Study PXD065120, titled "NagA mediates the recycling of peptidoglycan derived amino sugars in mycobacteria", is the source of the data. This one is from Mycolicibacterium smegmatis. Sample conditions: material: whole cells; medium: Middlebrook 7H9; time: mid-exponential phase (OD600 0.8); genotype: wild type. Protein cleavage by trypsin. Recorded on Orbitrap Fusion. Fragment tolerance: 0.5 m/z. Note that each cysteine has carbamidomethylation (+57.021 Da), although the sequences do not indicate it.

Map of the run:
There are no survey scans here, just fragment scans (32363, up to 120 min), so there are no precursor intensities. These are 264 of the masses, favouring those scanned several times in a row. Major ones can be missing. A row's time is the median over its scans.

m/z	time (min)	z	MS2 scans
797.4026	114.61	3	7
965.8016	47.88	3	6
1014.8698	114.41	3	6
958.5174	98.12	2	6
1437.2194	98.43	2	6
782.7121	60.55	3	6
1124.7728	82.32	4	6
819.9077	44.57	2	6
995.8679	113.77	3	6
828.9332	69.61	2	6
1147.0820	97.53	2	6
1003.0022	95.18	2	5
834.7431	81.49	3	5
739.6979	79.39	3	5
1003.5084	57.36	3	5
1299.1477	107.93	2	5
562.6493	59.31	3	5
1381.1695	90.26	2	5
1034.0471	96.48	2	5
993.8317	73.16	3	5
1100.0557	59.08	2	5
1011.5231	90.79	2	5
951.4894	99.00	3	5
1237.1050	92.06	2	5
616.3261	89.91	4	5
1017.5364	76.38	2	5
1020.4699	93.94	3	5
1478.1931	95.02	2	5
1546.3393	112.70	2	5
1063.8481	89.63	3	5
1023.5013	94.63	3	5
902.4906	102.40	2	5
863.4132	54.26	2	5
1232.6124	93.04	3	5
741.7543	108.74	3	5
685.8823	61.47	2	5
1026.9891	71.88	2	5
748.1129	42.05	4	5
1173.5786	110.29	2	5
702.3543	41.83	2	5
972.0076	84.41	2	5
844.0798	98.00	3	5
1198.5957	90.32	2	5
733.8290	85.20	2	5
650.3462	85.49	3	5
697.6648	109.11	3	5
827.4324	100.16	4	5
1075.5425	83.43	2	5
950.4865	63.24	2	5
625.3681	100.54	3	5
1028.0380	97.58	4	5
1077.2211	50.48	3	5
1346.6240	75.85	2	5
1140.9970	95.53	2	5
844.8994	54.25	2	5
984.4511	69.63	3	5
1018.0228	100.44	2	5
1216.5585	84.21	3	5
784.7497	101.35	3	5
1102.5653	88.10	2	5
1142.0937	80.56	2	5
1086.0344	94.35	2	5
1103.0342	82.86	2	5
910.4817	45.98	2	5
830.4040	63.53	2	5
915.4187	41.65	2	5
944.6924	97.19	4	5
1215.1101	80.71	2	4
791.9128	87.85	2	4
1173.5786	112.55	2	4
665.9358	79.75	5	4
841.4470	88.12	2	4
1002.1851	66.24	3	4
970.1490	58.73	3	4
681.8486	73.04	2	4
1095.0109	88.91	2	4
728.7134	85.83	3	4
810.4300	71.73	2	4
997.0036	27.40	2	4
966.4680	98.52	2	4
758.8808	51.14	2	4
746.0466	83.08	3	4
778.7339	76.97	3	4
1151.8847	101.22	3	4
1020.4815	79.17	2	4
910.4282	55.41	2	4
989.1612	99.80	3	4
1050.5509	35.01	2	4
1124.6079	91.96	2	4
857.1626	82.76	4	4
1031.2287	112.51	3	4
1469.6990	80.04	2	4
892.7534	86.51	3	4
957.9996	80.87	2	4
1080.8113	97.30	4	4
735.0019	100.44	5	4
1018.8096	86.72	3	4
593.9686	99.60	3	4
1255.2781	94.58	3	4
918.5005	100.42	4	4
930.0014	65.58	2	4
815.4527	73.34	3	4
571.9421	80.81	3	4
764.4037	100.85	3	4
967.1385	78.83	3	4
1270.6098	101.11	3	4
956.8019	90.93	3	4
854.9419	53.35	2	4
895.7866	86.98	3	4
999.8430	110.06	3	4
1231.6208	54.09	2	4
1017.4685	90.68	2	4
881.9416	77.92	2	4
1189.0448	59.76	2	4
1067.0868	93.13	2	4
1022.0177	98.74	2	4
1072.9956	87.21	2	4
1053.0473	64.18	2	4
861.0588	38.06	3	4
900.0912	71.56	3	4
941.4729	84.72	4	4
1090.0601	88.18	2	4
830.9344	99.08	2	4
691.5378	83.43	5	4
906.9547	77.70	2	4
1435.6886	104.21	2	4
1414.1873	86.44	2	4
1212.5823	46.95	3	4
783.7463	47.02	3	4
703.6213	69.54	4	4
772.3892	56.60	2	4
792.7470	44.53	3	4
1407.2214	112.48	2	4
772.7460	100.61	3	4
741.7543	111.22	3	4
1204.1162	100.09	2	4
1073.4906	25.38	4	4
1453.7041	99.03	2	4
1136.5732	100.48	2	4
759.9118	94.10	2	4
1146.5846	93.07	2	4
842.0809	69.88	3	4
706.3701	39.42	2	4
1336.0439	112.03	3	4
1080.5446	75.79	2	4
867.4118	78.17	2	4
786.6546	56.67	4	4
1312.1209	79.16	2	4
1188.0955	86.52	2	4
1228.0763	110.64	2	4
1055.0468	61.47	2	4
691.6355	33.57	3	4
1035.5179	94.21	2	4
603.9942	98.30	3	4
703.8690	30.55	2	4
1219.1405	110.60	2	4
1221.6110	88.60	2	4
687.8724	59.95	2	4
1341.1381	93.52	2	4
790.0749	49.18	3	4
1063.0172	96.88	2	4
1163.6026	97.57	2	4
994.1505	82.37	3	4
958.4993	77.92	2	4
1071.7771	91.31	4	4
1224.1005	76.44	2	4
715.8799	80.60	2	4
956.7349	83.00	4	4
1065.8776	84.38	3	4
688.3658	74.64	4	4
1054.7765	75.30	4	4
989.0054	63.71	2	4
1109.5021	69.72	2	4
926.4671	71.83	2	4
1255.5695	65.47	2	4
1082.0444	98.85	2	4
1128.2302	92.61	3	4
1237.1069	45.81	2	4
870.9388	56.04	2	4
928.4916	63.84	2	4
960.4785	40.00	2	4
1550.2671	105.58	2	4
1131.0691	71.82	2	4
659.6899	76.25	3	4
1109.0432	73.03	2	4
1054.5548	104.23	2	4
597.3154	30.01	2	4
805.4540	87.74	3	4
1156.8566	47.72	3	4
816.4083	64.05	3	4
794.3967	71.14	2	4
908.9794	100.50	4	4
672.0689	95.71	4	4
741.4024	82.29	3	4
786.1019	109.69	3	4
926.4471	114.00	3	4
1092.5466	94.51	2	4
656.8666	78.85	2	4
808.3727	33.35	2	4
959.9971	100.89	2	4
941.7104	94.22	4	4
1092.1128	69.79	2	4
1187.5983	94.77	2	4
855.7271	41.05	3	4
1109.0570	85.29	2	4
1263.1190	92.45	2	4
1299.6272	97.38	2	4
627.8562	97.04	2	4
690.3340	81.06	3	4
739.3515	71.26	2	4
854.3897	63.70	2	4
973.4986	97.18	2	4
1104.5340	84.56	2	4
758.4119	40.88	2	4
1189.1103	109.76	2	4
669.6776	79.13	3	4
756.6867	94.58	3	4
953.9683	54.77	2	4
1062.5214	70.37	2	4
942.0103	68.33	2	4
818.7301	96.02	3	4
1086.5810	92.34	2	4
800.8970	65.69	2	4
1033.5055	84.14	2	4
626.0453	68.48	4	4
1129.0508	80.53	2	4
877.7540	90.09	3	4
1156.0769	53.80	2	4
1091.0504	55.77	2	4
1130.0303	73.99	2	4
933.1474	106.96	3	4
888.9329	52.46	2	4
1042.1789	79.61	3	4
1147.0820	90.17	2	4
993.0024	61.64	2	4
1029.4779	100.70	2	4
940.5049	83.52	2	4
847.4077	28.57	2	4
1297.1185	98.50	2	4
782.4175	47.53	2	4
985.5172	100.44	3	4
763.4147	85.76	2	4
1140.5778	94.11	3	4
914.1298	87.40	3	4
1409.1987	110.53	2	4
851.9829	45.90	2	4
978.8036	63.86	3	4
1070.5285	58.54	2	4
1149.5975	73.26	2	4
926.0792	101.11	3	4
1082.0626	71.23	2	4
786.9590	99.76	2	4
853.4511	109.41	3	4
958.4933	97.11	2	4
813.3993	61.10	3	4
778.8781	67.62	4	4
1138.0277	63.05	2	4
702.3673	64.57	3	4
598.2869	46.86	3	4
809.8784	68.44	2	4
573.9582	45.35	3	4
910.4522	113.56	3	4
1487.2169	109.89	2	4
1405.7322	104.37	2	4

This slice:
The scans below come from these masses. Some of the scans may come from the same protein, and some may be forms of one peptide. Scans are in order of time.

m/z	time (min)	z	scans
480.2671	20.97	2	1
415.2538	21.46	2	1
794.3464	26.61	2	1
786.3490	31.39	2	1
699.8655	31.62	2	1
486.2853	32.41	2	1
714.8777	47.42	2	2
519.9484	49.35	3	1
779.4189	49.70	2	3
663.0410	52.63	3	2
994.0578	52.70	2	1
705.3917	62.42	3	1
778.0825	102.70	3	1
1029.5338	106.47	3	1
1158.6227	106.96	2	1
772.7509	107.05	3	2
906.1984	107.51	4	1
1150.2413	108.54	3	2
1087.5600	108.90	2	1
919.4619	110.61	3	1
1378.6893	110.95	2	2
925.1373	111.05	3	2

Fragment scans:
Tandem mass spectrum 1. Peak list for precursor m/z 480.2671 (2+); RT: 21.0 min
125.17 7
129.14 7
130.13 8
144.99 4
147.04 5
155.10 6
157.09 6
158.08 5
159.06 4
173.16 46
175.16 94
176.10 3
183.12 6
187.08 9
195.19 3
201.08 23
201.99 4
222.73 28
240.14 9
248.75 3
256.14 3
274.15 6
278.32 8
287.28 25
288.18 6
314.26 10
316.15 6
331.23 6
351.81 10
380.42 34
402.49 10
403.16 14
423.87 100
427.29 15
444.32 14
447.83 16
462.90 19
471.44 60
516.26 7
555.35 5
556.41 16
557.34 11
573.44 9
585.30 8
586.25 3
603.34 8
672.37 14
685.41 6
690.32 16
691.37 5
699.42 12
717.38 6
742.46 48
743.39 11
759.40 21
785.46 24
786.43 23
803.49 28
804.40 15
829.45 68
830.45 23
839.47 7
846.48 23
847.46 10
What each peak is:
y1 +R: 175.16
y2 +R: 331.23
y3 +I: 444.32
y4 +E: 573.44
y4++: 287.28
y5++ +E: 351.81
y6 +G: 759.40
y6++: 380.42
y7 +S: 846.48
y7++: 423.87
b2 +LS: 201.08
b5 +GEE: 516.26
b7 +IR: 785.46
y1-H2O: 157.09
y2-NH3: 314.26
y3-NH3: 427.29
y4-H2O: 555.35
y5-NH3: 685.41
y7-NH3: 829.45
b2-H2O: 183.12
b3-H2O: 240.14
a2: 173.16
prec-H2O++: 471.44
y7-NH3 13C: 830.45
y7 13C: 847.46
Best candidate: LSGEEIRR
Confidence in the match: 0.99
Not ruled out: none in contention
Source protein: Adenosine kinase (MSMEG_4270, A0R059)

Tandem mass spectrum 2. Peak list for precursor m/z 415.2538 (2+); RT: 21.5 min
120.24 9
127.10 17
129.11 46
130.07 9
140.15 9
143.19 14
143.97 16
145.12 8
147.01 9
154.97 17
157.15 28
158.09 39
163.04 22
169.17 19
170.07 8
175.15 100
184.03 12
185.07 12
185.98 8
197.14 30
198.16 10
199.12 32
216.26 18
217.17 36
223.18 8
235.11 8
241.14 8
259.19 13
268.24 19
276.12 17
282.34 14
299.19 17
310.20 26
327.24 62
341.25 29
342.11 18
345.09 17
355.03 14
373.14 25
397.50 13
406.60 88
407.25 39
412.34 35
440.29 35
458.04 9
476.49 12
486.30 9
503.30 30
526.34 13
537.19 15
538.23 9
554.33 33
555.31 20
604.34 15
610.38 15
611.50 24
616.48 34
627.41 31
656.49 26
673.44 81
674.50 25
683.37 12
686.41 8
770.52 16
What each peak is:
y1 +R: 175.15
y2 +T: 276.12
y4 +IN: 503.30
y5 +I: 616.48
y6 +G: 673.44
b3 +RGI: 327.24
b4 +I: 440.29
b5 +N: 554.33
y1-H2O: 157.15
y2-NH3: 259.19
y4-NH3: 486.30
b2-NH3: 197.14
b3-NH3: 310.20
a1: 129.11
a3: 299.19
prec-H2O++: 406.60
y6 13C: 674.50
Best candidate: RGIINTR
Confidence in the match: 0.99
Not ruled out: none in contention
Source protein: Pup deamidase/depupylase (dop, A0QZ49)

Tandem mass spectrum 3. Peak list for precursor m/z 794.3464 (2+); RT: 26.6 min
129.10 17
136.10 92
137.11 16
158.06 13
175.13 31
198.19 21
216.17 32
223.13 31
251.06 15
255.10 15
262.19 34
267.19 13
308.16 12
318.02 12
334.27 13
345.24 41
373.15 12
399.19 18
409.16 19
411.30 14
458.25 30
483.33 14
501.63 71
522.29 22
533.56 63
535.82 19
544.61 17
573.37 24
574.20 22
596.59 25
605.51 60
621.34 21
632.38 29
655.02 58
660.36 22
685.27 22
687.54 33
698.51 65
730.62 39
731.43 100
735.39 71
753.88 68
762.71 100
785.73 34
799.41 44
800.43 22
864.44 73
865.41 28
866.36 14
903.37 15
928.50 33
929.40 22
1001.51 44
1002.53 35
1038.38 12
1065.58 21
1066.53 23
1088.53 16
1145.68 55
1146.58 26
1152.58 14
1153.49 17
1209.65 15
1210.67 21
What each peak is:
y1 +R: 175.13
y2 +S: 262.19
y3 +M(ox): 409.16
y4 +L: 522.29
y5 +Y: 685.27
y6 +N: 799.41
y7 +E: 928.50
y8 +H: 1065.58
y8++: 533.56
y9 +S: 1152.58
y10 +G: 1209.65
y10++: 605.51
y12++ +SY: 730.62
b2 +GA: 129.10
b3 +S: 216.17
b7: 660.36
b9 +EN: 903.37
b10 +Y: 1066.53
y1-NH3: 158.06
b3-H2O: 198.19
prec-H2O++: 785.73
imm. Y: 136.10
y6 13C: 800.43
y7 13C: 929.40
Best candidate: GASYGSHENYLM(ox)SR
Confidence in the match: 0.99
Not ruled out: none in contention
Source protein: Pup deamidase/depupylase (dop, A0QZ49)

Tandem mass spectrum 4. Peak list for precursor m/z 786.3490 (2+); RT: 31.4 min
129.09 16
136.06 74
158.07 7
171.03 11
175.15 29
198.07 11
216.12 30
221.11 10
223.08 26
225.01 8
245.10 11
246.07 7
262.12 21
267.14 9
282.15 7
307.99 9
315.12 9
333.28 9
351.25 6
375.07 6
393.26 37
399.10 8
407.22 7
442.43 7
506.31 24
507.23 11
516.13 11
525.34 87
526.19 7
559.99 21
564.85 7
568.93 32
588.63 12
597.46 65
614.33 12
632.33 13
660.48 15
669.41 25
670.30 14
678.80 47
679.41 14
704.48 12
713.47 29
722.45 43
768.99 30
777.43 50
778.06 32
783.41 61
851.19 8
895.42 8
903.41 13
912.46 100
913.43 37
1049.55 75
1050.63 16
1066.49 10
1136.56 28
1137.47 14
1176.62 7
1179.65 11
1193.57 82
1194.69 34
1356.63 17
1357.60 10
Compared with scan 3, the neutral mass is about 15.99 Da lighter. Recurring here: scan 3's b2, b3, b9, b10, y1 and y2. Shifted by that mass: that scan's y3 to 393.26, y4 to 506.31, y5 to 669.41, y6 to 783.41, y7 to 912.46.
What each peak is:
y1 +R: 175.15
y2 +S: 262.12
y3 +M: 393.26
y4 +L: 506.31
y5 +Y: 669.41
y6 +N: 783.41
y7 +E: 912.46
y8 +H: 1049.55
y8++: 525.34
y9 +S: 1136.56
y9++: 568.93
y10 +G: 1193.57
y10++: 597.46
y11 +Y: 1356.63
y11++: 678.80
y12++ +S: 722.45
b2 +GA: 129.09
b3 +S: 216.12
b9: 903.41
b10 +Y: 1066.49
b11 +L: 1179.65
y1-NH3: 158.07
y2-NH3: 245.10
y3-H2O: 375.07
y7-NH3: 895.42
y9-H2O++: 559.99
y10-NH3: 1176.62
y12-H2O++: 713.47
b3-H2O: 198.07
a4: 351.25
a7: 632.33
prec-H2O++: 777.43
imm. Y: 136.06
y4 13C: 507.23
y5 13C: 670.30
y7 13C: 913.43
y8 13C: 1050.63
y9 13C: 1137.47
y10 13C: 1194.69
y11 13C: 1357.60
Best candidate: GASYGSHENYLMSR
Confidence in the match: 0.99
Not ruled out: none in contention
Source protein: Pup deamidase/depupylase (dop, A0QZ49)

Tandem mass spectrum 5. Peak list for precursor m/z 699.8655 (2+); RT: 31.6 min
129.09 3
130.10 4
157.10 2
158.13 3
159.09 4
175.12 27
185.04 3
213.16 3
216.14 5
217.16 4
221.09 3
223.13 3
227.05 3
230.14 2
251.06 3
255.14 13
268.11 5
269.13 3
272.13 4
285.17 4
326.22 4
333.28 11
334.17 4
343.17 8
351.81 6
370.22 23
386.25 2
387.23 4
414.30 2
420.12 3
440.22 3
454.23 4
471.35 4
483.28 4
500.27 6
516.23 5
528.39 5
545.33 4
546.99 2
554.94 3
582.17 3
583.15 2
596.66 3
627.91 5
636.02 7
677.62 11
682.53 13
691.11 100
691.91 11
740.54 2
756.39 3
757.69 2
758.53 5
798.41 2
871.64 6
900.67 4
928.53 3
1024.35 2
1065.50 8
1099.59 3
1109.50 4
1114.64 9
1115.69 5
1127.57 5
What each peak is:
y1 +R: 175.12
y2 +P: 272.13
y3 +A: 343.17
y4 +Q: 471.35
y6 +TW: 758.53
y7 +L: 871.64
y9 +EN: 1114.64
b2 +QR: 285.17
b3 +E: 414.30
b4 +N: 528.39
b7 +LTW: 928.53
b9 +QA: 1127.57
y1-H2O: 157.10
y1-NH3: 158.13
y2-NH3: 255.14
y3-NH3: 326.22
y4-NH3: 454.23
y6-H2O: 740.54
b2-NH3: 268.11
a3: 386.25
a4: 500.27
prec-H2O++: 691.11
imm. W: 159.09
y9 13C: 1115.69
Best candidate: QRENLTWQAPR
Confidence in the match: 0.99
Not ruled out: none in contention
Source protein: Pup deamidase/depupylase (dop, A0QZ49)

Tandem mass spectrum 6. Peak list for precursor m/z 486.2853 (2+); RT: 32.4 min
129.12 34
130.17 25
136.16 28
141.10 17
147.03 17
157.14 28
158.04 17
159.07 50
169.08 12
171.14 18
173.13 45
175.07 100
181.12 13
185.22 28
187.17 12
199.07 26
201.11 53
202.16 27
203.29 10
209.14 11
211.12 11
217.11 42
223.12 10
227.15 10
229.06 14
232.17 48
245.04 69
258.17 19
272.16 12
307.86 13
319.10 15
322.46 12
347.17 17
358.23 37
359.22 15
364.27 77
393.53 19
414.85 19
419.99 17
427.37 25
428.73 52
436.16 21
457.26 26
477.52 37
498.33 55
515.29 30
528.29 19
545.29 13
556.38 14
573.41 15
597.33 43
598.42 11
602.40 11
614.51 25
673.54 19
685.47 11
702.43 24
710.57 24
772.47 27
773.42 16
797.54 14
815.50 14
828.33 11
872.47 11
What each peak is:
y1 +R: 175.07
y4 +ALR: 515.29
y4++: 258.17
y5 +V: 614.51
y5++: 307.86
y6++ +L: 364.27
y7++ +E: 428.73
b2 +DE: 245.04
b3 +L: 358.23
b4 +V: 457.26
b5 +A: 528.29
b7 +LR: 797.54
y1-H2O: 157.14
b2-H2O: 227.15
a2: 217.11
prec-H2O++: 477.52
Best candidate: DELVALRR
Confidence in the match: 0.90
Not ruled out: none in contention
Source protein: Precorrin-6A synthase (Deacetylating) (cobF, A0R3P7)

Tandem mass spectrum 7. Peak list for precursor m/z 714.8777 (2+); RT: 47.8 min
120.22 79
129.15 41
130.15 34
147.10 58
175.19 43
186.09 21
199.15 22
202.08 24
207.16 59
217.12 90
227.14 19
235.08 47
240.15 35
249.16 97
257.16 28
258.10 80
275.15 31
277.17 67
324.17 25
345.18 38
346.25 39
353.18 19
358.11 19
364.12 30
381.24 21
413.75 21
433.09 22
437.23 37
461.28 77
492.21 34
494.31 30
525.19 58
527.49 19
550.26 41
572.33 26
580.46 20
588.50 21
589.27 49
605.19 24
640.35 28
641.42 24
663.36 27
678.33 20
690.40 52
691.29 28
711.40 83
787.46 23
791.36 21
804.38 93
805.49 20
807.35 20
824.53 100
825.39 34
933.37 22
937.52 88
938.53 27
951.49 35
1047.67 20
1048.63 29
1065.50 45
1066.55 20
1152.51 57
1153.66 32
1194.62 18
What each peak is:
y1 +K: 147.10
y2 +Q: 275.15
y4 +HL: 525.19
y5 +D: 640.35
y6 +A: 711.40
y7 +L: 824.53
y8 +L: 937.52
y9 +Q: 1065.50
y10 +E: 1194.62
b2 +FS: 235.08
b3 +E: 364.12
b4 +Q: 492.21
b5 +L: 605.19
y2-H2O: 257.16
y7-NH3: 807.35
y9-H2O: 1047.67
y9-NH3: 1048.63
b2-H2O: 217.12
a2: 207.16
y7 13C: 825.39
y8 13C: 938.53
y9 13C: 1066.55
Best candidate: FSEQLLADHLQK
Confidence in the match: 0.99
Not ruled out: none in contention
Source protein: Adenosine kinase (MSMEG_4270, A0R059)

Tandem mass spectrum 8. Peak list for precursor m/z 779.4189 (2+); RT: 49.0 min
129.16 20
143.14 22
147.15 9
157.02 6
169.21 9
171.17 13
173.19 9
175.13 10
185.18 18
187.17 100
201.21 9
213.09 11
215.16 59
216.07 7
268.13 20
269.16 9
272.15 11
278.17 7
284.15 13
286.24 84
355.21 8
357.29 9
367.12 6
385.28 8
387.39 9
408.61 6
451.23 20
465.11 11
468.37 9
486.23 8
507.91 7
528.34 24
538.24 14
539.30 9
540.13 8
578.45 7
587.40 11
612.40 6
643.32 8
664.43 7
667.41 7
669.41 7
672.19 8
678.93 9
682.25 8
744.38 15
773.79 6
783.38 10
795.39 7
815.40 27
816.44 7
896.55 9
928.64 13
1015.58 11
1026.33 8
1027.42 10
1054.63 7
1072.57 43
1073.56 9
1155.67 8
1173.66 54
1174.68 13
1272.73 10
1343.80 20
What each peak is:
y1 +K: 147.15
y2 +M: 278.17
y4 +HL: 528.34
y5 +D: 643.32
y6 +T: 744.38
y7 +A: 815.40
y8 +I: 928.64
y8++: 465.11
y9 +S: 1015.58
y10 +G: 1072.57
y11 +T: 1173.66
y11++: 587.40
y12 +V: 1272.73
y13 +A: 1343.80
b2 +TI: 215.16
b3 +A: 286.24
b4 +V: 385.28
b5 +T: 486.23
y1-H2O: 129.16
y10-H2O: 1054.63
y11-H2O: 1155.67
y11-H2O++: 578.45
b3-H2O: 268.13
b5-H2O: 468.37
b7-H2O: 612.40
a2: 187.17
a4: 357.29
y7 13C: 816.44
y10 13C: 1073.56
y11 13C: 1174.68
Best candidate: TIAVTGSIATDHLMK
Confidence in the match: 0.99
Not ruled out: none in contention
Source protein: Adenosine kinase (MSMEG_4270, A0R059)

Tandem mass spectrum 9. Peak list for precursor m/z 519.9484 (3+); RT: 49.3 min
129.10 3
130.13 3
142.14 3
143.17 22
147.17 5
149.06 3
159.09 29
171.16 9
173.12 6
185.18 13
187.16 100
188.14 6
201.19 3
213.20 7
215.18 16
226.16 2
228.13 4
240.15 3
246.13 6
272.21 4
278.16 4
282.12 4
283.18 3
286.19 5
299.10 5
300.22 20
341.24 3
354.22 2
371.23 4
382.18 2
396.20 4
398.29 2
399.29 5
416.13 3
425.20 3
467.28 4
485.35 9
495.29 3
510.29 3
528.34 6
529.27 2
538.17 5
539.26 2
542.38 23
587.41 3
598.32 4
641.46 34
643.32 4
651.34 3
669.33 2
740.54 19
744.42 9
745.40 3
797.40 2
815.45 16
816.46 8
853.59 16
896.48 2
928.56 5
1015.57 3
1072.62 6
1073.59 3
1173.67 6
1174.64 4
The same neutral mass as scan 8, in a different charge state and at about the same time. The peaks in common include scan 8's y5, y6, y7, y8, y9, y10, y11 and y11++.
What each peak is:
y1 +K: 147.17
y2 +M: 278.16
y4 +HL: 528.34
y5 +D: 643.32
y6 +T: 744.42
y7 +A: 815.45
y8 +I: 928.56
y9 +S: 1015.57
y10 +G: 1072.62
y11 +T: 1173.67
y11++: 587.41
b2 +TI: 215.18
b3 +A: 286.19
y1-H2O: 129.10
y1-NH3: 130.13
y4-H2O: 510.29
y7-H2O: 797.40
a2: 187.16
y4 13C: 529.27
y6 13C: 745.40
y7 13C: 816.46
y10 13C: 1073.59
y11 13C: 1174.64
Best candidate: TIAVTGSIATDHLMK
Confidence in the match: 0.99
Not ruled out: none in contention
Source protein: Adenosine kinase (MSMEG_4270, A0R059)

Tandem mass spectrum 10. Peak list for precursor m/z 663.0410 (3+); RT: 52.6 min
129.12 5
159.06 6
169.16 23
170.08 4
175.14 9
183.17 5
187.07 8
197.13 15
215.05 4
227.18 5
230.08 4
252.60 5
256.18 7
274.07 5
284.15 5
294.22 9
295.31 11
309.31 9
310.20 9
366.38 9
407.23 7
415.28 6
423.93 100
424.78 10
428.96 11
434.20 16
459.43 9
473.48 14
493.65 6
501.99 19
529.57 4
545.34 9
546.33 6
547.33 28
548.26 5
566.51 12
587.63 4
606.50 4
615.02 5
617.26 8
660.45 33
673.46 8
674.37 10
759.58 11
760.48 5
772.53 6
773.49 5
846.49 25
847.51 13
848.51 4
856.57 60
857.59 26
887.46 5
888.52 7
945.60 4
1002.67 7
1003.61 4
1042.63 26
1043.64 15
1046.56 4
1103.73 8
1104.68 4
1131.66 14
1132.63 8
What each peak is:
y1 +R: 175.14
y4 +TTG: 434.20
y5 +I: 547.33
y6 +L: 660.45
y7 +V: 759.58
y8 +P: 856.57
y8++: 428.96
y10 +GE: 1042.63
b2 +HR: 294.22
b3 +I: 407.23
b5++ +PL: 309.31
b6++ +N: 366.38
b7 +D: 846.49
b7++: 423.93
b8 +V: 945.60
b8++: 473.48
b9 +G: 1002.67
b9++: 501.99
b10 +E: 1131.66
b10++: 566.51
b11++ +P: 615.02
y5 13C: 548.26
y7 13C: 760.48
y8 13C: 857.59
b9 13C: 1003.61
y10 13C: 1043.64
b10 13C: 1132.63
Best candidate: HRIPLNDVGEPVLITTGR
Confidence in the match: 0.99
Not ruled out: none in contention
Source protein: Precorrin-6A synthase (Deacetylating) (cobF, A0R3P7)

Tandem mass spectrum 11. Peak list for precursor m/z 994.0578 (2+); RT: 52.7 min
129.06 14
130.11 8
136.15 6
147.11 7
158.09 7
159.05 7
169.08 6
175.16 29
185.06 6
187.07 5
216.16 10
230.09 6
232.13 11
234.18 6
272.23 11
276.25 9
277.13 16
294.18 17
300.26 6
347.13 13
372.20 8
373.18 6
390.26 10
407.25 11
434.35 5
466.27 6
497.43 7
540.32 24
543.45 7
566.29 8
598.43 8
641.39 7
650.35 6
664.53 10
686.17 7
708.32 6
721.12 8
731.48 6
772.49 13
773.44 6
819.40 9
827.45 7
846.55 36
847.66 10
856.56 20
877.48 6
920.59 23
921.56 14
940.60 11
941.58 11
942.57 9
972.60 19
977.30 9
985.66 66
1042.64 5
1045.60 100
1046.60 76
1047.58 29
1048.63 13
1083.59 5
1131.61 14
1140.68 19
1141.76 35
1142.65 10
The same neutral mass as scan 10, in a different charge state and at about the same time. The peaks in common include that scan's b3, b7, b10, b10++, y1, y4, y8 and y10.
What each peak is:
y1 +R: 175.16
y2 +G: 232.13
y4 +TT: 434.35
y8: 856.56
y10 +GE: 1042.64
y11 +V: 1141.76
b2 +HR: 294.18
b3 +I: 407.25
b6 +PLN: 731.48
b7 +D: 846.55
b10 +VGE: 1131.61
b10++: 566.29
b12++ +PV: 664.53
b13++ +L: 721.12
y1-NH3: 158.09
b2-H2O: 276.25
b2-NH3: 277.13
b3-NH3: 390.26
y11 13C: 1142.65
Best candidate: HRIPLNDVGEPVLITTGR
Confidence in the match: 0.99
Not ruled out: none in contention
Source protein: Precorrin-6A synthase (Deacetylating) (cobF, A0R3P7)

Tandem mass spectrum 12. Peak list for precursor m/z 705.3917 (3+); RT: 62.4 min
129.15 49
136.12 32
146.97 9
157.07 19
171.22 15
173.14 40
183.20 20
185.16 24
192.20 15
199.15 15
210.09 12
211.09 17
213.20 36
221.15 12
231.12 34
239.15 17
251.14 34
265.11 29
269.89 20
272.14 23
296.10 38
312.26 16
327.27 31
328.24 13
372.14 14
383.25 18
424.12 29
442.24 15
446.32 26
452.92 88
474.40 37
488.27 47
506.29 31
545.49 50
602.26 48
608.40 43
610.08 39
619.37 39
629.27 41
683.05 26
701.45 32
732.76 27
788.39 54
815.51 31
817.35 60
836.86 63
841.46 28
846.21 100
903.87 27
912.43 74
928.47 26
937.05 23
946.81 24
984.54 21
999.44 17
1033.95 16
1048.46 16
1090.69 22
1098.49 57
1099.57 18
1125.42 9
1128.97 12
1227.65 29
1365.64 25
What each peak is:
y1 +K: 146.97
y7: 841.46
y8 +A: 912.43
b4: 506.29
b5 +I: 619.37
b8++ +IGD: 452.92
b9++ +A: 488.27
b10++ +N: 545.49
b11++ +L: 602.26
b17++: 928.47
b18++ +L: 984.54
y13-NH3: 1365.64
y13-H2O++: 683.05
a1 or y1-H2O: 129.15
imm. Y: 136.12
Best candidate: RLHVIIGDANLAETSTYLK
Confidence in the match: 0.99
Not ruled out: none in contention
Source protein: Pup deamidase/depupylase (dop, A0QZ49)

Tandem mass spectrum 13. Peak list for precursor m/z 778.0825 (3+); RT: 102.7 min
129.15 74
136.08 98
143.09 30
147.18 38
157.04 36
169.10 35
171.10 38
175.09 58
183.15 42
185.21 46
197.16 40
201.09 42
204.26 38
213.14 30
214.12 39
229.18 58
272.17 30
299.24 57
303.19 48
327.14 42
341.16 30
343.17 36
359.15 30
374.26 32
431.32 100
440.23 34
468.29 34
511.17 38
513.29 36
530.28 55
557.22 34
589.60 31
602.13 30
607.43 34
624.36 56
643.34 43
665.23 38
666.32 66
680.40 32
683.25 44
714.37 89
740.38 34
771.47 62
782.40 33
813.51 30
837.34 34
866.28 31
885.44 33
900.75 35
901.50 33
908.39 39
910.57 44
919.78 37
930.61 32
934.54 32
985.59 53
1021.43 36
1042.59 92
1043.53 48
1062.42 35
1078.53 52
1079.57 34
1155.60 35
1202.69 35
What each peak is:
y1 +K: 147.18
y2 +G: 204.26
y3 +V: 303.19
y4 +A: 374.26
y5 +G: 431.32
y6 +V: 530.28
y7 +L: 643.34
y8 +A: 714.37
y9 +V: 813.51
y11 +GD: 985.59
y12 +G: 1042.59
y13 +L: 1155.60
b3 +GGV: 214.12
b9: 837.34
b10 +A: 908.39
b11 +I: 1021.43
b12 +G: 1078.53
b13++ +V: 589.60
b4++ or y3-H2O++: 143.09
imm. Y: 136.08
y12 13C: 1043.53
b12 13C: 1079.57
Best candidate: GGVAGNM(ox)AYAIGVLGGDVALVGAVGK
Confidence in the match: 0.99
Not ruled out: none in contention
Source protein: Adenosine kinase (MSMEG_4270, A0R059)

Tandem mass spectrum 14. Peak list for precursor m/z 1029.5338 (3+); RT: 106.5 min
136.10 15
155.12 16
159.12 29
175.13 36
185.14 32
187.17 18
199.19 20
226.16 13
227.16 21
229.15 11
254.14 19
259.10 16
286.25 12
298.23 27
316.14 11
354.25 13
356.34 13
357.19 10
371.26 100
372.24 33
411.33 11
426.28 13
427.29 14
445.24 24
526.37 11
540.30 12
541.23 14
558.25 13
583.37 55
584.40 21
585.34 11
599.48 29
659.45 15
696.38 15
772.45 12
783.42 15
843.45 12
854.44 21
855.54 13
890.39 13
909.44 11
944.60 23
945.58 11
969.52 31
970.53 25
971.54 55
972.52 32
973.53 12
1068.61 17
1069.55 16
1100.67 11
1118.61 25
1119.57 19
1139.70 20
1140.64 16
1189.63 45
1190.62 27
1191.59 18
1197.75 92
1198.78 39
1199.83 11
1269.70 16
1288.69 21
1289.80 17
What each peak is:
y1 +R: 175.13
y6: 659.45
y8 +AI: 843.45
y9 +T: 944.60
y11 +GV: 1100.67
y12 +P: 1197.75
y12++: 599.48
b2 +IL: 227.16
b3 +E: 356.34
b8: 909.44
y2-NH3: 229.15
b23-H2O++: 1269.70
a2: 199.19
y7 or b7: 772.45
imm. Y: 136.10
y12 13C: 1198.78
Best candidate: ILEMVGEHVEFDYDVIPGVTAIQALTAR
Confidence in the match: 0.90
Not ruled out: none in contention
Source protein: Precorrin-6A synthase (Deacetylating) (cobF, A0R3P7)

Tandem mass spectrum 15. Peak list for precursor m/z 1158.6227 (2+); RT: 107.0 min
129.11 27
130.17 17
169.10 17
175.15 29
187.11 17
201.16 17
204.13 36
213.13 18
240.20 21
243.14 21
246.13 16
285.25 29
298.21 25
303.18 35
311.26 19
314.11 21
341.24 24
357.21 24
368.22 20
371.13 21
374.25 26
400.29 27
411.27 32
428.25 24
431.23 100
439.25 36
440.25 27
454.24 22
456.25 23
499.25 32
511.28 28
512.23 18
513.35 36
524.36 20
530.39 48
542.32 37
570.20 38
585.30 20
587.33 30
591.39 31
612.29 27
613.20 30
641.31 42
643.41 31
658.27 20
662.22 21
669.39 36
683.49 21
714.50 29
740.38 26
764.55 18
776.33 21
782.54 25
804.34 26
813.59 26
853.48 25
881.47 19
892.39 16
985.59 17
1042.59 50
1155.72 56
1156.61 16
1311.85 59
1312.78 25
Relative to scan 13, this peptide measures about 15.99 Da lighter. The peaks in common include scan 13's y5, y6, y7, y8, y9, y11, y12 and y13. Shifted by that mass: that scan's b10 to 892.39.
What each peak is:
y2 +GK: 204.13
y3 +V: 303.18
y4 +A: 374.25
y5 +G: 431.23
y6 +V: 530.39
y7 +L: 643.41
y8 +A: 714.50
y9 +V: 813.59
y11 +GD: 985.59
y12 +G: 1042.59
y13 +L: 1155.72
y15 +GV: 1311.85
b6: 456.25
b7 +M: 587.33
b8 +A: 658.27
b10 +YA: 892.39
y1-H2O: 129.11
y2-NH3: 187.11
y4-NH3: 357.21
y6-NH3: 513.35
b6-NH3: 439.25
b7-NH3: 570.20
b8-NH3: 641.31
b9-NH3: 804.34
a6: 428.25
b4 or y3-H2O: 285.25
y13 13C: 1156.61
y15 13C: 1312.78
Best candidate: GGVAGNMAYAIGVLGGDVALVGAVGK
Confidence in the match: 0.99
Not ruled out: none in contention
Source protein: Adenosine kinase (MSMEG_4270, A0R059)

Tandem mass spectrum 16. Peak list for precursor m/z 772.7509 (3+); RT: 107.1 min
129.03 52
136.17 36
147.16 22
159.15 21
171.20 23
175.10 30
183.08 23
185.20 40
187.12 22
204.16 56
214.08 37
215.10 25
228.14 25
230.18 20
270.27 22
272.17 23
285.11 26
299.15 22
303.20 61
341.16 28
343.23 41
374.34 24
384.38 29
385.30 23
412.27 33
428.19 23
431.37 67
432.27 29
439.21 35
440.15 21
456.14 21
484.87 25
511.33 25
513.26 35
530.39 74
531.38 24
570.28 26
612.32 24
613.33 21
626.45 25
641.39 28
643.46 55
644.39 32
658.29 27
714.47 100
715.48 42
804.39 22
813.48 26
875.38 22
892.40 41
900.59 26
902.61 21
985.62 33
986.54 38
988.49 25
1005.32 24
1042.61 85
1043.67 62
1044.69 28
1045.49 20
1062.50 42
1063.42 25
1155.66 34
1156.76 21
Same neutral mass as scan 15, at another charge and at about the same time. Recurring here: scan 15's y5, y6, y7, y8, y9, y11, y12 and y13.
What each peak is:
y1 +K: 147.16
y2 +G: 204.16
y3 +V: 303.20
y4 +A: 374.34
y5 +G: 431.37
y6 +V: 530.39
y7 +L: 643.46
y8 +A: 714.47
y9 +V: 813.48
y11 +GD: 985.62
y12 +G: 1042.61
y13 +L: 1155.66
b3 +GGV: 214.08
b4 +A: 285.11
b8: 658.29
b10 +YA: 892.40
b12 +IG: 1062.50
y1-H2O: 129.03
y2-NH3: 187.12
y7-NH3: 626.45
b6-NH3: 439.21
b7-NH3: 570.28
b8-NH3: 641.39
b9-NH3: 804.39
b10-NH3: 875.38
b11-NH3 or y21++: 988.49
imm. Y: 136.17
y6 13C: 531.38
y8 13C: 715.48
y12 13C: 1043.67
b12 13C: 1063.42
y13 13C: 1156.76
Best candidate: GGVAGNMAYAIGVLGGDVALVGAVGK
Confidence in the match: 0.99
Not ruled out: none in contention
Source protein: Adenosine kinase (MSMEG_4270, A0R059)

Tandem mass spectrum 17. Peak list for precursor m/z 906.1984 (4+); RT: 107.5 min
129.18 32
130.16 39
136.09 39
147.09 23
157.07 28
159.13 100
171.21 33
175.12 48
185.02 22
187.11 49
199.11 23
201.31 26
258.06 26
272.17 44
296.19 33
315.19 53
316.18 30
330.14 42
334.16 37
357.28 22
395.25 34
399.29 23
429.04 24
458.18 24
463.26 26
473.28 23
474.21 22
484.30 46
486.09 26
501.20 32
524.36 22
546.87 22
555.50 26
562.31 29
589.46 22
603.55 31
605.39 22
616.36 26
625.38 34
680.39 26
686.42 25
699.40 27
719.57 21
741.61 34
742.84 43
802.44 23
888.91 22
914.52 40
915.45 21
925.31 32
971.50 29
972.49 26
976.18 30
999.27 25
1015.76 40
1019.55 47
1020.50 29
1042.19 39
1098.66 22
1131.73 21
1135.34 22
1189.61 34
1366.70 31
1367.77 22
What each peak is:
y1 +K: 147.09
y3 +PA: 315.19
y4 +W: 501.20
y5 +D: 616.36
y8 +EIL: 971.50
b3 +ASH: 296.19
b4 +V: 395.25
b10++: 555.50
y1-H2O: 129.18
y4-NH3: 484.30
Best candidate: ASHVIETWANVLDLLERDPMECAEILDWPAK
Confidence in the match: 0.90
Not ruled out: none in contention
Source protein: Pup deamidase/depupylase (dop, A0QZ49)

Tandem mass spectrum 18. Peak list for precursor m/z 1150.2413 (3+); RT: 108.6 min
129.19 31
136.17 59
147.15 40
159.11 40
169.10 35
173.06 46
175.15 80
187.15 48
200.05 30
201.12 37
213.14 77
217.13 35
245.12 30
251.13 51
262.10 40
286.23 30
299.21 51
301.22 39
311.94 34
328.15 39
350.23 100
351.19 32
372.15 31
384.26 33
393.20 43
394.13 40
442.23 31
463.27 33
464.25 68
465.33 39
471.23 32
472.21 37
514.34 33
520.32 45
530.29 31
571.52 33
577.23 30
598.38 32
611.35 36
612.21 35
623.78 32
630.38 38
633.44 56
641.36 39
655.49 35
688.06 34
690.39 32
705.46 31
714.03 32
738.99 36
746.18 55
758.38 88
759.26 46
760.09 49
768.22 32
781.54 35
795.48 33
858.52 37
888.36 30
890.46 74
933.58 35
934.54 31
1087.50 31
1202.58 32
What each peak is:
y1 +K: 147.15
y2 +D: 262.10
y3 +M: 393.20
y4 +A: 464.25
y5 +F: 611.35
y6 +F: 758.38
y9 +TEV: 1087.50
y10 +D: 1202.58
b2 +IH: 251.13
b3 +V: 350.23
b4 +I: 463.27
b5 +G: 520.32
b6 +I: 633.44
b7 +G: 690.39
b10 +AGD: 933.58
y2-NH3: 245.12
imm. Y: 136.17
b3 13C: 351.19
y6 13C: 759.26
Best candidate: IHVIGIGAGDPDYVTAQAVAALNDTEVFFAMDK
Confidence in the match: 0.90
Not ruled out: none in contention
Source protein: Precorrin-6A synthase (Deacetylating) (cobF, A0R3P7)

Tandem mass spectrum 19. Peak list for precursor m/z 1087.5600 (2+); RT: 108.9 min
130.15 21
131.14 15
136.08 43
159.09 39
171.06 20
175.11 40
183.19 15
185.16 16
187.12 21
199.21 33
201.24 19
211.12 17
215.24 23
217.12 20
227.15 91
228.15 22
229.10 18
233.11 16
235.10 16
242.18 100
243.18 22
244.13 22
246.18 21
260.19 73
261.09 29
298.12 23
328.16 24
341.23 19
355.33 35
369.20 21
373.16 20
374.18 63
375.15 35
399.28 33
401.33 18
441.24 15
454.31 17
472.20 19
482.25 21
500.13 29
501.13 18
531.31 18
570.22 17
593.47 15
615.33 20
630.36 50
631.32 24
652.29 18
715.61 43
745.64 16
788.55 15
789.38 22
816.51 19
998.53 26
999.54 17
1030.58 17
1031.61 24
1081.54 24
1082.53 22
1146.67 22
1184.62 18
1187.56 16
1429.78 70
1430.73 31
What each peak is:
y1 +R: 175.11
y2 +A: 246.18
y5 +TAL: 531.31
y6 +V: 630.36
y8 +AD: 816.51
y10 +TL: 1030.58
y14++: 788.55
b3 +SAT: 260.19
b4 +L: 373.16
b13: 1429.78
y3-H2O: 341.23
b3-H2O: 242.18
y6 13C: 631.32
b13 13C: 1430.73
Best candidate: SATLPEFPWDTLADVTALAR
Confidence in the match: 0.99
Not ruled out: none in contention
Source protein: Aminotransferase (MSMEG_5121, A0R2I0)

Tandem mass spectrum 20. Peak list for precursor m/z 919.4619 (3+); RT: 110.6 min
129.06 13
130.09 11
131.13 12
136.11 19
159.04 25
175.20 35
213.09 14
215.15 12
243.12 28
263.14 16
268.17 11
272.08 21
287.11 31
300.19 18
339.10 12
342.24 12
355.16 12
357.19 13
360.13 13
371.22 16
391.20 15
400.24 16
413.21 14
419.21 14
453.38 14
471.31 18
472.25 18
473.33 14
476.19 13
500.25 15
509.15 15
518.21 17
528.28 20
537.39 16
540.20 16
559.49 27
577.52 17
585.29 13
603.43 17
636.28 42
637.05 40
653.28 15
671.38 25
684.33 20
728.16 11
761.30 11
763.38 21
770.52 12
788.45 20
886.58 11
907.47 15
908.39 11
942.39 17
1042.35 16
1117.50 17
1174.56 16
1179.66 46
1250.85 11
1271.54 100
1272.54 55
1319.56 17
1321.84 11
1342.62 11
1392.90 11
What each peak is:
y1 +R: 175.20
y3 +WD: 476.19
y5 +WT: 763.38
y8 +PQE: 1117.50
y8++: 559.49
y9 +G: 1174.56
y10 +P: 1271.54
y10++: 636.28
y11 +A: 1342.62
b3 +SAQ: 287.11
b4 +L: 400.24
b5 +A: 471.31
b8 +SMV: 788.45
y2-H2O: 272.08
b7-H2O: 671.38
a2: 131.13
y10 13C: 1272.54
Best candidate: SAQLASMVATLVLEAPGPQEWTWDR
Confidence in the match: 0.99
Not ruled out: none in contention
Source protein: Adenosine kinase (MSMEG_4270, A0R059)

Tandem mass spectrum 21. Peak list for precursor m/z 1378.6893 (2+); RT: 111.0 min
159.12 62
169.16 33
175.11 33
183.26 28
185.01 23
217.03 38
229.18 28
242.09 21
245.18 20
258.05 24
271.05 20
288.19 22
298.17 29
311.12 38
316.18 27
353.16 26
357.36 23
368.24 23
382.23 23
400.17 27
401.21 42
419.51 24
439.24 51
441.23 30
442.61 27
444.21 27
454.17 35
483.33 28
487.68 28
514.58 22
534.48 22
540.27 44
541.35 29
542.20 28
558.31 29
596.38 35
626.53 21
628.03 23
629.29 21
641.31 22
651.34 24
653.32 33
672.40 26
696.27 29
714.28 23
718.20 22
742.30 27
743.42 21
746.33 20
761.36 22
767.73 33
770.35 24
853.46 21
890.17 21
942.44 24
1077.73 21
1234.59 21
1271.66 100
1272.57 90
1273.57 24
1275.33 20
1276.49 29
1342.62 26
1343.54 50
Same neutral mass as scan 20, at another charge and at about the same time. The peaks in common include that scan's b4, y1, y10 and y11.
What each peak is:
y1 +R: 175.11
y10: 1271.66
y11 +A: 1342.62
b4: 400.17
b6 +AS: 558.31
y5-NH3: 746.33
b4-H2O: 382.23
b5-NH3: 454.17
b6-H2O: 540.27
b7-NH3: 672.40
b8-H2O: 770.35
b10-H2O: 942.44
y10 13C: 1272.57
Best candidate: SAQLASMVATLVLEAPGPQEWTWDR
Confidence in the match: 0.90
Not ruled out: none in contention
Source protein: Adenosine kinase (MSMEG_4270, A0R059)

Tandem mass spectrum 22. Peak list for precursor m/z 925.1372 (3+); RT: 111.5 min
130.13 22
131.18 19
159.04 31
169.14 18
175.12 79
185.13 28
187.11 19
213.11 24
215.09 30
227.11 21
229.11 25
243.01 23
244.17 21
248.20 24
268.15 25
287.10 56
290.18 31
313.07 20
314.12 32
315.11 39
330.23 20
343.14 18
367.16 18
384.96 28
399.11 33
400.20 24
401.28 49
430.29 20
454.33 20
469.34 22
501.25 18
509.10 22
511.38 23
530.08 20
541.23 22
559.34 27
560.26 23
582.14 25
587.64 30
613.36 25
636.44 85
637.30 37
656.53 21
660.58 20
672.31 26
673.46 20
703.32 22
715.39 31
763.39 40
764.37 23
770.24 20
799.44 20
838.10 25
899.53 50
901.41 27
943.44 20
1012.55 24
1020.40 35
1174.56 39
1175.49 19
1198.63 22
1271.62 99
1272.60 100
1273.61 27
What each peak is:
y1 +R: 175.12
y2 +D: 290.18
y5 +WTW: 763.39
y7 +QE: 1020.40
y9 +GP: 1174.56
y10 +P: 1271.62
y10++: 636.44
b3 +SAQ: 287.10
b5-NH3: 454.33
b6-NH3: 541.23
y8++ or y4-H2O: 559.34
y5 13C: 764.37
y9 13C: 1175.49
y10 13C: 1272.60
Best candidate: SAQLASM(ox)VATLVLEAPGPQEWTWDR via the M+1 peak
Confidence in the match: 0.90
Not ruled out: none in contention
Source protein: Adenosine kinase (MSMEG_4270, A0R059)

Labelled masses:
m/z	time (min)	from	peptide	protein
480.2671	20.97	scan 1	LSGEEIRR	Adenosine kinase (A0R059)
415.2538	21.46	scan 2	RGIINTR	dop
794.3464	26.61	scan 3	GASYGSHENYLM(ox)SR	dop
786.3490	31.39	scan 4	GASYGSHENYLMSR	dop
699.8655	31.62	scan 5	QRENLTWQAPR	dop
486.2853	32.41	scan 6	DELVALRR	cobF
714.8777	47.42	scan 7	FSEQLLADHLQK	Adenosine kinase (A0R059)
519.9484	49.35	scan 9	TIAVTGSIATDHLMK	Adenosine kinase (A0R059)
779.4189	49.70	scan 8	TIAVTGSIATDHLMK	Adenosine kinase (A0R059)
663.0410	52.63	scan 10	HRIPLNDVGEPVLITTGR	cobF
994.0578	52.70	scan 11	HRIPLNDVGEPVLITTGR	cobF
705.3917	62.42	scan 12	RLHVIIGDANLAETSTYLK	dop
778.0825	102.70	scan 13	GGVAGNM(ox)AYAIGVLGGDVALVGAVGK	Adenosine kinase (A0R059)
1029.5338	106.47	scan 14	ILEMVGEHVEFDYDVIPGVTAIQALTAR	cobF
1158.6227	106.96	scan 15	GGVAGNMAYAIGVLGGDVALVGAVGK	Adenosine kinase (A0R059)
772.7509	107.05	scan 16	GGVAGNMAYAIGVLGGDVALVGAVGK	Adenosine kinase (A0R059)
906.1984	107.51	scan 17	ASHVIETWANVLDLLERDPMECAEILDWPAK	dop
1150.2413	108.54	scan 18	IHVIGIGAGDPDYVTAQAVAALNDTEVFFAMDK	cobF
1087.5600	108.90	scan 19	SATLPEFPWDTLADVTALAR	Aminotransferase (A0R2I0)
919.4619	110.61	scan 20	SAQLASMVATLVLEAPGPQEWTWDR	Adenosine kinase (A0R059)
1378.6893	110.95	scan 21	SAQLASMVATLVLEAPGPQEWTWDR	Adenosine kinase (A0R059)
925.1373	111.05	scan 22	SAQLASM(ox)VATLVLEAPGPQEWTWDR via the M+1 peak	Adenosine kinase (A0R059)

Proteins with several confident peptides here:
- Scans 1, 7, 8, 9, 13, 15, 16, 20, 21 and 22: 5 peptides of Adenosine kinase (MSMEG_4270, A0R059). These scans cover residues 2-16, 21-32, 47-72, 177-184 and 276-300 of its 325 residues.
- Scans 2, 3, 4, 5, 12 and 17: 5 peptides of Pup deamidase/depupylase (dop, A0QZ49). These scans cover residues 150-163, 222-228, 240-258, 334-364 and 373-383 of its 498 residues.
- Scans 6, 10, 11, 14 and 18: 4 peptides of Precorrin-6A synthase (Deacetylating) (cobF, A0R3P7). These scans cover residues 4-36, 41-48 and 122-167 of its 246 residues.